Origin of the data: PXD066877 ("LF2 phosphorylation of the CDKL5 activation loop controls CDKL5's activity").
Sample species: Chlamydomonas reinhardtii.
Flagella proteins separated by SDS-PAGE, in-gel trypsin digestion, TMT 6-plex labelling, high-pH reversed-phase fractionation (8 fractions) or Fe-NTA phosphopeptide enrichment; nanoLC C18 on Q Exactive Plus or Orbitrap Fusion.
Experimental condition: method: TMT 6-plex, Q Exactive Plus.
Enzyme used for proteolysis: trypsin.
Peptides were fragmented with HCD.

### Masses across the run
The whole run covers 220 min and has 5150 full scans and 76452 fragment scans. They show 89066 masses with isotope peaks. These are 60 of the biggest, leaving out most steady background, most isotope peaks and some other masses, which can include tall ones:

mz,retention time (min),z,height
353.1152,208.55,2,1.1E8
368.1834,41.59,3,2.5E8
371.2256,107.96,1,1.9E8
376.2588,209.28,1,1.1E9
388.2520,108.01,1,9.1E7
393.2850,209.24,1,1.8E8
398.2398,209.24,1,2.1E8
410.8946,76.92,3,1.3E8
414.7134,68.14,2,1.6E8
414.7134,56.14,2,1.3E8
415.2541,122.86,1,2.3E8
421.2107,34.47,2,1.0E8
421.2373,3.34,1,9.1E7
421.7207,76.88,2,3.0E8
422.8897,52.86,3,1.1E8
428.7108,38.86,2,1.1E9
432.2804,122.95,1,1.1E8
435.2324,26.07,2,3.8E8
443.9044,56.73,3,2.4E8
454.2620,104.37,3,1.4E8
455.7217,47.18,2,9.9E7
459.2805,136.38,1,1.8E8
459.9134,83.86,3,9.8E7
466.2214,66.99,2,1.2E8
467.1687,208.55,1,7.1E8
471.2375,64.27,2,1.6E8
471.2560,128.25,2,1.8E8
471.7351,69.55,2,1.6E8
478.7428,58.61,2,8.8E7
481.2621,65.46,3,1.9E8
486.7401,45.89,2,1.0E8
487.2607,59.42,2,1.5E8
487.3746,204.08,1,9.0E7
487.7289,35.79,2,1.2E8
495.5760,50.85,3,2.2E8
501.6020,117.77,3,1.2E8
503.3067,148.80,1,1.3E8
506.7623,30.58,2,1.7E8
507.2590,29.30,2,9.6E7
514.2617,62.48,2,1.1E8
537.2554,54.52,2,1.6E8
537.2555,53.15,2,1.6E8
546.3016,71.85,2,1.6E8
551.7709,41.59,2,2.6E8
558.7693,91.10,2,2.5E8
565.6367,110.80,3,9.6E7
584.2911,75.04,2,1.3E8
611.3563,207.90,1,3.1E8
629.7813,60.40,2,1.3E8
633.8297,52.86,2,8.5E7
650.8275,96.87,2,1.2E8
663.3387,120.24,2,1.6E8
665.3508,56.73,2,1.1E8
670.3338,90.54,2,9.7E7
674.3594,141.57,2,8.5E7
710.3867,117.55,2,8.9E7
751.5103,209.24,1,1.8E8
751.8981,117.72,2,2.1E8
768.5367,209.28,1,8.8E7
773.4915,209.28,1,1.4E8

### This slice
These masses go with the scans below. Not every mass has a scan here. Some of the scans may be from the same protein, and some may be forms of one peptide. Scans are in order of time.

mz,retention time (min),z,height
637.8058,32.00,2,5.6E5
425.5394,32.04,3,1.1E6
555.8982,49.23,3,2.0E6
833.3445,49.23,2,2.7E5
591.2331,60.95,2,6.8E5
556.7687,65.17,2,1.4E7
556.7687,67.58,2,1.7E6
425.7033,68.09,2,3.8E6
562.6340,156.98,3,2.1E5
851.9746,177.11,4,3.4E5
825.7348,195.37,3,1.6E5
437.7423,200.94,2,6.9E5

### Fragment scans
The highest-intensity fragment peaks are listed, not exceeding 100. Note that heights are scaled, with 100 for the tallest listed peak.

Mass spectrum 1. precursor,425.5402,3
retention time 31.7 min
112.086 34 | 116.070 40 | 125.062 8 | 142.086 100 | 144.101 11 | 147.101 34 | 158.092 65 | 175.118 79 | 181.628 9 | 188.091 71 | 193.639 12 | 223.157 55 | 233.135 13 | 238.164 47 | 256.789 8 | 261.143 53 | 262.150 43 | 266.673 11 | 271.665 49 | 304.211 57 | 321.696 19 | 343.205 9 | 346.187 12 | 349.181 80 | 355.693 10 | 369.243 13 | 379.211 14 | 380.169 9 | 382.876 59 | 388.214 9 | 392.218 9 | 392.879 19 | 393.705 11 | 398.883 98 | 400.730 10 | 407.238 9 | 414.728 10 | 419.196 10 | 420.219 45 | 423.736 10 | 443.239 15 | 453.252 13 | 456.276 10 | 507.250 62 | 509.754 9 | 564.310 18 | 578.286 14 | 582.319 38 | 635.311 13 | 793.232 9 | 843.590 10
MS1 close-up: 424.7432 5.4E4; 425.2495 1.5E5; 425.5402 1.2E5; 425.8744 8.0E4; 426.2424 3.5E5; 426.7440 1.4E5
Identified fragments:
175.118,y1 +R
262.150,y2 +S
349.181,y3 +S
420.219,y4 +A
507.250,y5 +S
578.286,y6 +A
635.311,y7 +G
193.639,b1++ +[TMT6plex]-R
158.092,y1-NH3
456.276,b2-NH3
271.665,b3-H3PO4++
379.211,b6-H3PO4++
419.196,b6-H2O++
414.728,b7-H3PO4++
392.879,precursor-H3PO4+++
112.086,immonium R-NH3
Putative peptide: [TMT6plex]-RSS[Phospho]GASASSR
Confidence in the match: leaning
Other contenders: [TMT6plex]-RS[Phospho]SGASASSR, doubtful
The fragments leave the site open.

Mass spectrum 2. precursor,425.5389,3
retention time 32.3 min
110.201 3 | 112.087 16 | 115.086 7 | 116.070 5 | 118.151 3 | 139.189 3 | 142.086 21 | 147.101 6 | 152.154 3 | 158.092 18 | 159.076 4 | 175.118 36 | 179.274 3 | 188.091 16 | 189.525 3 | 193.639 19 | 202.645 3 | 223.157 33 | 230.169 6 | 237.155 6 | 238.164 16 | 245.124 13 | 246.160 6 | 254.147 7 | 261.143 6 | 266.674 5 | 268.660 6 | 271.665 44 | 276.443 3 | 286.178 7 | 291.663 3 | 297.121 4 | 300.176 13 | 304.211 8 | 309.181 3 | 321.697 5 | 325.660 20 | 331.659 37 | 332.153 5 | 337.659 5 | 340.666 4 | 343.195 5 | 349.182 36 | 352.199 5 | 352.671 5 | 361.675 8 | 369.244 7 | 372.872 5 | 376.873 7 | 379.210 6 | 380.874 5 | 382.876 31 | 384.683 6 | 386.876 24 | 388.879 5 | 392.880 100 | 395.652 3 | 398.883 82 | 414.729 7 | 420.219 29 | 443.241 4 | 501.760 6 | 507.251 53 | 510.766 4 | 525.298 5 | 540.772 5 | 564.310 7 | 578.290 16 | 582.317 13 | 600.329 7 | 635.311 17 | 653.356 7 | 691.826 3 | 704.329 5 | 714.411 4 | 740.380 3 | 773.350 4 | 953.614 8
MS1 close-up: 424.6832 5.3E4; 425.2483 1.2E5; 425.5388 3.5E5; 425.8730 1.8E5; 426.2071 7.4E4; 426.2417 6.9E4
Identified fragments:
175.118,y1 +R
349.182,y3 +SS
420.219,y4 +A
507.251,y5 +S
578.290,y6 +A
635.311,y7 +G
193.639,b1++ +[TMT6plex]-R
237.155,b2++ +S
384.683,b5++ +S[Phospho]GA
158.092,y1-NH3
245.124,y2-NH3
332.153,y3-NH3
704.329,y8-H3PO4
352.671,y8-H3PO4++
271.665,b3-H3PO4++
300.176,b4-H3PO4++
379.210,b6-H3PO4++
414.729,b7-H3PO4++
501.760,b9-H3PO4++
392.880,precursor-H3PO4+++
159.076,int(AS)
112.087,immonium R-NH3
230.169,cleaved tag
Putative peptide: [TMT6plex]-RSS[Phospho]GASASSR
Confidence in the match: fairly confident

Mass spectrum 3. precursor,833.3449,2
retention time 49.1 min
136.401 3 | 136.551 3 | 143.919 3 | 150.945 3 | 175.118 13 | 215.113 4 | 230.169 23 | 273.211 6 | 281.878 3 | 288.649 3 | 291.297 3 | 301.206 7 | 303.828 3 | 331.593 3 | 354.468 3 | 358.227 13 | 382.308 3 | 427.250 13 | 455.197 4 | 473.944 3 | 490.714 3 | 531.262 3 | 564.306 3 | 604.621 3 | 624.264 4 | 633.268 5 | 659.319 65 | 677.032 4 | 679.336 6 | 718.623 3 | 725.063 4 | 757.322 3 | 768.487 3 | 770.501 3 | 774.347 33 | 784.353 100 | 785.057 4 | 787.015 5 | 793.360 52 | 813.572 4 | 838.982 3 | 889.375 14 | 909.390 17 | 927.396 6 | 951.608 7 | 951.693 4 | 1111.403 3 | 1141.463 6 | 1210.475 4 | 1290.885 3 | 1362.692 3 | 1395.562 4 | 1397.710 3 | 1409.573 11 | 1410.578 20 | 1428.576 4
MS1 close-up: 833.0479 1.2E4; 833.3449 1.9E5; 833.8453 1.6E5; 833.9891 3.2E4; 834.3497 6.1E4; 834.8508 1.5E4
Identified fragments:
175.118,y1 +R
531.262,y7
659.319,y9 +AG
774.347,y10 +D
889.375,y11 +D
1141.463,y13 +HD
301.206,b1 +[TMT6plex]-A
358.227,b2 +G
215.113,y2-NH3
757.322,y10-NH3
1210.475,y14-H3PO4
427.250,b3-H3PO4
564.306,b4-H3PO4
679.336,b5-H3PO4
909.390,b7-H3PO4
490.714,b8-H3PO4++
633.268,b13-H3PO4++
273.211,a1
784.353,precursor-H3PO4++
230.169,cleaved tag
Putative peptide: [TMT6plex]-AGS[Phospho]HDDDAGGGGGAGR
Confidence in the match: confident

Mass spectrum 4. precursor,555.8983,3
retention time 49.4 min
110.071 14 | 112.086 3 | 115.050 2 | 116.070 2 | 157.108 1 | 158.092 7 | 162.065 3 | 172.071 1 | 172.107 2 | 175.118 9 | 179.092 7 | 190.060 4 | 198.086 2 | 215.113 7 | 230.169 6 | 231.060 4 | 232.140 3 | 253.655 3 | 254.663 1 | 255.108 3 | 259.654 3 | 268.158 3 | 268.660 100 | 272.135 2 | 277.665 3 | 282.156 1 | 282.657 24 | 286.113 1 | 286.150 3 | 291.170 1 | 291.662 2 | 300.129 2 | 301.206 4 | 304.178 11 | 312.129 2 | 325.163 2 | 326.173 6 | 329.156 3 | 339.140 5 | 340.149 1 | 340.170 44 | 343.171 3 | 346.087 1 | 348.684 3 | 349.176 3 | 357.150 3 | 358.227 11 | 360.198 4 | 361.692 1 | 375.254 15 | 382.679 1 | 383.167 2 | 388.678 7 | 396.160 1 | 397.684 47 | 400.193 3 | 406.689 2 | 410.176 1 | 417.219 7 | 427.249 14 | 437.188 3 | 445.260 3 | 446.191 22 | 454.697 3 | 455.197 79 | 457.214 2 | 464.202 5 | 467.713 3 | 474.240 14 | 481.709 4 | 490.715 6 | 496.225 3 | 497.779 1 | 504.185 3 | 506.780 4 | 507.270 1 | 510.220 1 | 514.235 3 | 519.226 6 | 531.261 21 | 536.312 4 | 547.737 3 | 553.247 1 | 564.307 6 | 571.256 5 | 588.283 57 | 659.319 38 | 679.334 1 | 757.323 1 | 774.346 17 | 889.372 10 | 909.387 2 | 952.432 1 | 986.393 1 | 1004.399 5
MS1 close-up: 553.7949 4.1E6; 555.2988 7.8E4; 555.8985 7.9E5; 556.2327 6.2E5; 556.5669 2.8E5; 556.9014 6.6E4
Same neutral mass as scan 3, at another charge and at about the same time. The peaks in common include scan 3's b1, b2, y1, y7, y9, y10 and y11.
Identified fragments:
175.118,y1 +R
232.140,y2 +G
360.198,y4 +GA
417.219,y5 +G
474.240,y6 +G
531.261,y7 +G
588.283,y8 +G
659.319,y9 +A
774.346,y10 +D
889.372,y11 +D
1004.399,y12 +D
301.206,b1 +[TMT6plex]-A
358.227,b2 +G
504.185,b7++
157.108,y1-H2O
158.092,y1-NH3
215.113,y2-NH3
286.150,y3-NH3
343.171,y4-NH3
400.193,y5-NH3
457.214,y6-NH3
514.235,y7-NH3
571.256,y8-NH3
757.323,y10-NH3
986.393,y12-H2O
427.249,b3-H3PO4
564.307,b4-H3PO4
282.657,b4-H3PO4++
679.334,b5-H3PO4
340.170,b5-H3PO4++
397.684,b6-H3PO4++
909.387,b7-H3PO4
455.197,b7-H3PO4++
490.715,b8-H3PO4++
519.226,b9-H3PO4++
547.737,b10-H3PO4++
115.050,int(GG)
172.071,int(GGG)
231.060,int(DD)
346.087,int(DDD)
110.071,immonium H
112.086,immonium R-NH3
230.169,cleaved tag
Putative peptide: [TMT6plex]-AGS[Phospho]HDDDAGGGGGAGR
Confidence in the match: confident

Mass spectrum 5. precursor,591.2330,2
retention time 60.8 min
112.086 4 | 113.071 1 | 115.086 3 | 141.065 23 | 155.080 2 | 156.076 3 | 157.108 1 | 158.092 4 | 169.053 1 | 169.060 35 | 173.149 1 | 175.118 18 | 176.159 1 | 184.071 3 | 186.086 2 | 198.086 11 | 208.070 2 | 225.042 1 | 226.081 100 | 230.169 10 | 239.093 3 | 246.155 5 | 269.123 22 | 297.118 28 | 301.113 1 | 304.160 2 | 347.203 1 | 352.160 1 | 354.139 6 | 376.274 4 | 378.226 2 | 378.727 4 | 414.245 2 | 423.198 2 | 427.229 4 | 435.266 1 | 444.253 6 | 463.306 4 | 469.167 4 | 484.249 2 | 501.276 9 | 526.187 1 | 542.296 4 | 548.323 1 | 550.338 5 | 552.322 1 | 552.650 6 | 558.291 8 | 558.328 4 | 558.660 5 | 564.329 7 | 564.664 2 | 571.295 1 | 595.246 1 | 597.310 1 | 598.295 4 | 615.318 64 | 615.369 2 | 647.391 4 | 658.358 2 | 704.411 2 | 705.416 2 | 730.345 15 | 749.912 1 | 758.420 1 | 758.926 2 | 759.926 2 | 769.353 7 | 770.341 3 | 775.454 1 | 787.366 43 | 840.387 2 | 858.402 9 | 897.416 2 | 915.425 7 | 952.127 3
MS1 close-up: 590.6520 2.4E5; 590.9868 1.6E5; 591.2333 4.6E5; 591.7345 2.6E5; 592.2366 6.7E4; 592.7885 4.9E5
Identified fragments:
175.118,y1 +R
246.155,y2 +A
347.203,y3 +T
444.253,y4 +P
501.276,y5 +G
615.318,y7 +GG
730.345,y8 +D
787.366,y9 +G
858.402,y10 +A
915.425,y11 +G
157.108,y1-H2O
158.092,y1-NH3
427.229,y4-NH3
484.249,y5-NH3
597.310,y7-H2O
598.295,y7-NH3
769.353,y9-H2O
770.341,y9-NH3
840.387,y10-H2O
897.416,y11-H2O
169.060,b2-H3PO4
226.081,b3-H3PO4
297.118,b4-H3PO4
354.139,b5-H3PO4
469.167,b6-H3PO4
526.187,b7-H3PO4
155.080,int(GP)
186.086,int(GGA)
269.123,int(GGGP)
301.113,int(GAGD)
112.086,immonium R-NH3
Putative peptide: [Acetyl]-S[Phospho]GGAGDGGGPTAR
Confidence in the match: confident

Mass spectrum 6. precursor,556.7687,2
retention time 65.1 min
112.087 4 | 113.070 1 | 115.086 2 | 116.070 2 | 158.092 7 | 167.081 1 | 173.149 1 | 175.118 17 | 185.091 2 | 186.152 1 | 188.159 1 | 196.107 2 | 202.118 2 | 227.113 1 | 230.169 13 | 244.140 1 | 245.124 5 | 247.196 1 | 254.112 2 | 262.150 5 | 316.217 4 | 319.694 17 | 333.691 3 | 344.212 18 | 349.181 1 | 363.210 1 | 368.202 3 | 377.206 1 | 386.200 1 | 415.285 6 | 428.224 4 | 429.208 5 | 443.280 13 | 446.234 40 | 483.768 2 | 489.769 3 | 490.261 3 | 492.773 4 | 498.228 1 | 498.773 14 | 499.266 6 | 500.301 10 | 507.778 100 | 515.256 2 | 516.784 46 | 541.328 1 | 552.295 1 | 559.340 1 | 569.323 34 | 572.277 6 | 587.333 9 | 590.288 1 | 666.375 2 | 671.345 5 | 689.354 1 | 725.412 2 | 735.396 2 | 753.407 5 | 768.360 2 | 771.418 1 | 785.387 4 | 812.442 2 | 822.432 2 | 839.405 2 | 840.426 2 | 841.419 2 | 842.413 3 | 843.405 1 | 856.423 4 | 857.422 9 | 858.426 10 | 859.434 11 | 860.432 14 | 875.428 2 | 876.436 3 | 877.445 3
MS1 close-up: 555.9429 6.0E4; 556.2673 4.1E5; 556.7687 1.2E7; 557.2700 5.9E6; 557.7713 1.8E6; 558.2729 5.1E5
Identified fragments:
175.118,y1 +R
262.150,y2 +S
349.181,y3 +S
446.234,y4 +P
344.212,b1 +[TMT6plex]-N
443.280,b2 +V
500.301,b3 +G
158.092,y1-NH3
244.140,y2-H2O
245.124,y2-NH3
428.224,y4-H2O
429.208,y4-NH3
515.256,y5-H3PO4
572.277,y6-H3PO4
671.345,y7-H3PO4
569.323,b4-H3PO4
666.375,b5-H3PO4
753.407,b6-H3PO4
316.217,a1
415.285,a2
507.778,precursor-H3PO4++
167.081,int(PS-H2O)
185.091,int(PS)
112.087,immonium R-NH3
230.169,cleaved tag
Putative peptide: [TMT6plex]-NVGS[Phospho]PSSR
Confidence in the match: confident

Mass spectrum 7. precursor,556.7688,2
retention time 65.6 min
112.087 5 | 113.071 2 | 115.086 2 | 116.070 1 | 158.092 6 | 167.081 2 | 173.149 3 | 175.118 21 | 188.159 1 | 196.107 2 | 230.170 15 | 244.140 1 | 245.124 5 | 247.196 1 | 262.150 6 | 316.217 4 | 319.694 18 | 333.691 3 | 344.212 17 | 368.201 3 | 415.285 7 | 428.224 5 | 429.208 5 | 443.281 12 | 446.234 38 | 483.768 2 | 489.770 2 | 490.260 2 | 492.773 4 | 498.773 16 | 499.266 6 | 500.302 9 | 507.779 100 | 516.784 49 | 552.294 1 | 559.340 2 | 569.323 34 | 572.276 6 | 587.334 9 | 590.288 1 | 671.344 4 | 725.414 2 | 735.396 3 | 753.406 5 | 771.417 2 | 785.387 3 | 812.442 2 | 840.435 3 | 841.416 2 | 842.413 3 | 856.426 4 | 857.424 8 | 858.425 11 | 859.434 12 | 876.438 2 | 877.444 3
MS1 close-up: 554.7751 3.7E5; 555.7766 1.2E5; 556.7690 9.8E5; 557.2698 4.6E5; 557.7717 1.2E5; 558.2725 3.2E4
The same precursor as scan 6. Shared peaks include scan 6's b1, b2, b3, y1, y2 and y4.
Identified fragments:
175.118,y1 +R
262.150,y2 +S
446.234,y4 +PS
344.212,b1 +[TMT6plex]-N
443.281,b2 +V
500.302,b3 +G
158.092,y1-NH3
244.140,y2-H2O
245.124,y2-NH3
428.224,y4-H2O
429.208,y4-NH3
572.276,y6-H3PO4
671.344,y7-H3PO4
569.323,b4-H3PO4
753.406,b6-H3PO4
840.435,b7-H3PO4
316.217,a1
415.285,a2
507.779,precursor-H3PO4++
112.087,immonium R-NH3
230.170,cleaved tag
Putative peptide: [TMT6plex]-NVGS[Phospho]PSSR
Confidence in the match: confident

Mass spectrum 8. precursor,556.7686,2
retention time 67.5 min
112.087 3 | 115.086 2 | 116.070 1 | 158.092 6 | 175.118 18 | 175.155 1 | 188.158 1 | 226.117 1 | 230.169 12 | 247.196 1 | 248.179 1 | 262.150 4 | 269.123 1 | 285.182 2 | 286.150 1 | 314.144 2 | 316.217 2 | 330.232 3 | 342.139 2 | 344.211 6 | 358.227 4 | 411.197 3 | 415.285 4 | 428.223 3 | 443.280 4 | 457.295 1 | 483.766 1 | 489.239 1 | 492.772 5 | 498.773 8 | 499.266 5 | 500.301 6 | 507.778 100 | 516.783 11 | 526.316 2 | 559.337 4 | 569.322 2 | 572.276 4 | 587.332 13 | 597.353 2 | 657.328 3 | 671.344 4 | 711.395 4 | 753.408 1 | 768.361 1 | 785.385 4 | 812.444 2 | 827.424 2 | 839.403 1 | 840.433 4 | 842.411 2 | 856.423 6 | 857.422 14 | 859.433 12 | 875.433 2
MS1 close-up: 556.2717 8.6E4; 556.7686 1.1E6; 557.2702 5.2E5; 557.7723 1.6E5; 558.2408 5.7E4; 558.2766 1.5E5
The same precursor as scan 6, but 2 min later. A modification may sit on another residue here, which would move the fragments between the two sites. Shared peaks include scan 6's b1, b2, b3, y1 and y2.
Identified fragments:
175.118,y1 +R
262.150,y2 +S
344.211,b1 +[TMT6plex]-N
443.280,b2 +V
500.301,b3 +G
587.332,b4 +S
158.092,y1-NH3
428.223,y4-H3PO4
572.276,y6-H3PO4
671.344,y7-H3PO4
569.322,b4-H2O
753.408,b6-H3PO4
840.433,b7-H3PO4
316.217,a1
415.285,a2
559.337,a4
507.778,precursor-H3PO4++
112.087,immonium R-NH3
230.169,cleaved tag
Putative peptide: [TMT6plex]-NVGSPS[Phospho]SR
Confidence in the match: fairly confident
Other contenders: [TMT6plex]-NVGSPSS[Phospho]R, doubtful; [TMT6plex]-NVGS[Phospho]PSSR, doubtful
The fragments leave the site open.

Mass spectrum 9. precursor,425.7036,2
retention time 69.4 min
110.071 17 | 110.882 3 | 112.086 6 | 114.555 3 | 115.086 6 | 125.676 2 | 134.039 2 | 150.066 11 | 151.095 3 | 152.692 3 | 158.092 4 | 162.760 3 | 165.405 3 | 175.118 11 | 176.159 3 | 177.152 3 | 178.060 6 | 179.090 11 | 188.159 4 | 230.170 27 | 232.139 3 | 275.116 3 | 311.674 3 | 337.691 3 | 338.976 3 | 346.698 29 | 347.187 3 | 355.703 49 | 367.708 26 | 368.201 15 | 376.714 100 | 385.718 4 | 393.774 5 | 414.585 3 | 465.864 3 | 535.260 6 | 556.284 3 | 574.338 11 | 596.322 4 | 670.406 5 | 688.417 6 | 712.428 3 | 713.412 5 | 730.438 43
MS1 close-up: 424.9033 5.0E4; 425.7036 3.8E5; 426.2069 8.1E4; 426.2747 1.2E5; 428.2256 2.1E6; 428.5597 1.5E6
Identified fragments: -
Putative peptide: unidentified

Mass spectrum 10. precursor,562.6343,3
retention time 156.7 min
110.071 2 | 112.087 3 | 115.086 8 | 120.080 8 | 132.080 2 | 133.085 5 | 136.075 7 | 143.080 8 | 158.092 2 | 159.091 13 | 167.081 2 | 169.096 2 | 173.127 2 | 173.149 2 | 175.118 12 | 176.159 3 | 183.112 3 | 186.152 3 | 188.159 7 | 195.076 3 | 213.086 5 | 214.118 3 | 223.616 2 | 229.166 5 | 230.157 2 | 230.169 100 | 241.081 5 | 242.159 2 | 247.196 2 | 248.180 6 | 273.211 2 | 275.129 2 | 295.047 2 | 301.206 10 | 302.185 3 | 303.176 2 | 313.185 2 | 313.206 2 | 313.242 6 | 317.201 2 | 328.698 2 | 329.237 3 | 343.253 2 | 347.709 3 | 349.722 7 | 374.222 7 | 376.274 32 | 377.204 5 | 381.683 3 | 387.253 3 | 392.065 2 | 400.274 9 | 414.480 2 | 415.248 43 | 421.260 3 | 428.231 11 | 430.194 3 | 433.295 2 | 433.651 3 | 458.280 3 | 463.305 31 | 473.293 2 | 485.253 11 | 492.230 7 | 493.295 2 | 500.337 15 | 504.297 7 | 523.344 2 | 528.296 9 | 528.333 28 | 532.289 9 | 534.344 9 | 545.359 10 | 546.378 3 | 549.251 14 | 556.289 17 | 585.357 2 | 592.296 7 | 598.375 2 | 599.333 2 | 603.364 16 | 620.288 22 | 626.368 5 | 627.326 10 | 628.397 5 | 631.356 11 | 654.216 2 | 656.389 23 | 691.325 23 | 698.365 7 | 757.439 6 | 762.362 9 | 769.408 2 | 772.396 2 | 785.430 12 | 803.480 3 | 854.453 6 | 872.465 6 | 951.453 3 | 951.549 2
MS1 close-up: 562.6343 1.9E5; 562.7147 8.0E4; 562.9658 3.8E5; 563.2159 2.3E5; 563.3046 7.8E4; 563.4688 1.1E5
Identified fragments:
376.274,y1 +K[TMT6plex]
463.305,y2 +S
534.344,y3 +A
301.206,b1 +[TMT6plex]-A
415.248,b2 +N
528.333,b3 +L
656.389,b4 +Q
785.430,b5 +E
872.465,b6 +S
603.364,y4-H3PO4
302.185,y4-H3PO4++
803.480,y6-H3PO4
854.453,b6-H2O
273.211,a1
387.253,a2
500.337,a3
628.397,a4
757.439,a5
230.169,cleaved tag
Putative peptide: [TMT6plex]-ANLQESIS[Phospho]ASK[TMT6plex]
Confidence in the match: confident

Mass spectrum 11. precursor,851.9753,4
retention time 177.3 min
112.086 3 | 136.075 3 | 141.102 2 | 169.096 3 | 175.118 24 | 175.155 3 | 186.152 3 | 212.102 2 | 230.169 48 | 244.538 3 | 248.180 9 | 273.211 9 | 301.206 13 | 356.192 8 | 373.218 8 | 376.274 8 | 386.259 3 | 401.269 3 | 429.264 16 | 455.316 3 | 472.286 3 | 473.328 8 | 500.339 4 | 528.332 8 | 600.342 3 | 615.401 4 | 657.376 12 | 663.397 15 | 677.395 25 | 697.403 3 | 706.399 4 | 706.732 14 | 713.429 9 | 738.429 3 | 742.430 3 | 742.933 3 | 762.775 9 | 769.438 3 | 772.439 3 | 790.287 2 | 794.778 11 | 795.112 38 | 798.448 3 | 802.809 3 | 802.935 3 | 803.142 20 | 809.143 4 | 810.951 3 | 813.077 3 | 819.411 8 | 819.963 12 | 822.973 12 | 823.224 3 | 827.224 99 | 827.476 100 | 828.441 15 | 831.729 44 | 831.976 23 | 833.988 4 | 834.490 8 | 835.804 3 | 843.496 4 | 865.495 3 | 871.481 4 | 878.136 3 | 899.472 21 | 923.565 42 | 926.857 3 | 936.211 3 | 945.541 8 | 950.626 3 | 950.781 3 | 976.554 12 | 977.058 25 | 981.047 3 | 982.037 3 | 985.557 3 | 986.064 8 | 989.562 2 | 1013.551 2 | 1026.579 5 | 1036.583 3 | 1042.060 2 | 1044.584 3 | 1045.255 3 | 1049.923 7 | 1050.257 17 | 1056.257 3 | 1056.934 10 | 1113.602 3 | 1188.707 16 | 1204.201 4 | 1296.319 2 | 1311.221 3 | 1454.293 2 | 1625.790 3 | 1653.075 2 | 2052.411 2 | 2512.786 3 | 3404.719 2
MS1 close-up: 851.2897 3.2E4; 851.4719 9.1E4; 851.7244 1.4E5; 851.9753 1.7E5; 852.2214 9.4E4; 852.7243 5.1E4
Identified fragments: -
Putative peptide: none found

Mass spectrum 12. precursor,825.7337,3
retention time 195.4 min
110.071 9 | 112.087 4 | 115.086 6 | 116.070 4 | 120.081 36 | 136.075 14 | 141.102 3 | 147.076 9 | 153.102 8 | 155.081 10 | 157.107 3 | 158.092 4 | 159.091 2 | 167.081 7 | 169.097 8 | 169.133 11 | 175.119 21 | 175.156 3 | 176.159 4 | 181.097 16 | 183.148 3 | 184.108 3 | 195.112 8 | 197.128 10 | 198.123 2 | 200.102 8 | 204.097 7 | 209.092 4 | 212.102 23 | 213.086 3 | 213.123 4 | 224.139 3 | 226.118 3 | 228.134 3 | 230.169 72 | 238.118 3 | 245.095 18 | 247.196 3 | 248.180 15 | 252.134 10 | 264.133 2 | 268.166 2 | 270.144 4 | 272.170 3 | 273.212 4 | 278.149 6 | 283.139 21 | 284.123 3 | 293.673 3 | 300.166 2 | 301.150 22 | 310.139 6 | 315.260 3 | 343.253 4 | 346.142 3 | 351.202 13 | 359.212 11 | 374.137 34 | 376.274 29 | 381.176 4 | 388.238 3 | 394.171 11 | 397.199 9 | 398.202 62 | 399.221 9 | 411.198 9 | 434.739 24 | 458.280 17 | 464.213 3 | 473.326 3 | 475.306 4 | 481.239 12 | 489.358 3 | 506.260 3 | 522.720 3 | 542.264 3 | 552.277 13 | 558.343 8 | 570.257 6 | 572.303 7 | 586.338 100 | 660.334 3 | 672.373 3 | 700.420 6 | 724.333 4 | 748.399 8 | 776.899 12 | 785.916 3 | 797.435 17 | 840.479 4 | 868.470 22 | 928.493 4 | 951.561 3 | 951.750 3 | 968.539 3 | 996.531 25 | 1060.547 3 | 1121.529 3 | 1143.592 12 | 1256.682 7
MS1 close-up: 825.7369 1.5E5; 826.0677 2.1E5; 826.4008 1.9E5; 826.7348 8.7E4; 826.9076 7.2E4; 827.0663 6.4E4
Identified fragments:
147.076,y1 +Q
204.097,y2 +G
301.150,y3 +P
398.202,y4 +P
359.212,b1 +[TMT6plex]-E
458.280,b2 +V
586.338,b3 +Q
797.435,b5 +PN
868.470,b6 +A
996.531,b7 +Q
1143.592,b8 +F
1256.682,b9 +L
283.139,y3-H2O
284.123,y3-NH3
381.176,y4-NH3
481.239,y5-H3PO4
552.277,y6-H3PO4
748.399,y8-H3PO4
1121.529,y11-H3PO4
558.343,a3
840.479,a6
968.539,a7
252.134,int(PPG)
268.166,int(PVA)
374.137,int(PM[Oxidation]E)
411.198,int(QPNA)
570.257,int(PM[Oxidation]EPV)
120.081,immonium F
230.169,cleaved tag
Putative peptide: [TMT6plex]-EVQPNAQFLPM[Oxidation]EPVAT[Phospho]PPGQ
Confidence in the match: confident

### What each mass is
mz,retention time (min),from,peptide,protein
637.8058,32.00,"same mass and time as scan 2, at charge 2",[TMT6plex]-RSS[Phospho]GASASSR,Uncharacterized protein (A0A2K3D9U8)
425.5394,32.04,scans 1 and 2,[TMT6plex]-RSS[Phospho]GASASSR,Uncharacterized protein (A0A2K3D9U8)
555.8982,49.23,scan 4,[TMT6plex]-AGS[Phospho]HDDDAGGGGGAGR,Uncharacterized protein (A0A2K3D9U8)
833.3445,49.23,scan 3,[TMT6plex]-AGS[Phospho]HDDDAGGGGGAGR,Uncharacterized protein (A0A2K3D9U8)
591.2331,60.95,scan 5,[Acetyl]-S[Phospho]GGAGDGGGPTAR,Uncharacterized protein (A0A2K3D9U8)
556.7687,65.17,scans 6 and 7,[TMT6plex]-NVGS[Phospho]PSSR,Translin-associated factor X-interacting protein 1 N-terminal domain-containing protein (A0A2K3DAK4)
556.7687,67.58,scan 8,[TMT6plex]-NVGSPS[Phospho]SR (site uncertain),Translin-associated factor X-interacting protein 1 N-terminal domain-containing protein (A0A2K3DAK4)
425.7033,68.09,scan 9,not assigned,-
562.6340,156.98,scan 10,[TMT6plex]-ANLQESIS[Phospho]ASK[TMT6plex],Translin-associated factor X-interacting protein 1 N-terminal domain-containing protein (A0A2K3DAK4)
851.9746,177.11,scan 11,not assigned,-
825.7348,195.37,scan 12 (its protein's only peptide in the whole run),[TMT6plex]-EVQPNAQFLPM[Oxidation]EPVAT[Phospho]PPGQ,Uncharacterized protein (A0A2K3CPA4) (rests on one peptide)
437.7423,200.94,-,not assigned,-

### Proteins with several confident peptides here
- Scans 1, 2, 3, 4 and 5: 3 peptides of Uncharacterized protein (CHLRE_10g430700v5, A0A2K3D9U8). These scans cover residues 2-14, 1510-1519 and 2154-2169 of its 3085 residues.
- Scans 6, 7, 8 and 10: 2 peptides of Translin-associated factor X-interacting protein 1 N-terminal domain-containing protein (CHLRE_10g441900v5, A0A2K3DAK4). These scans cover residues 22-29 and 32-42 of its 264 residues.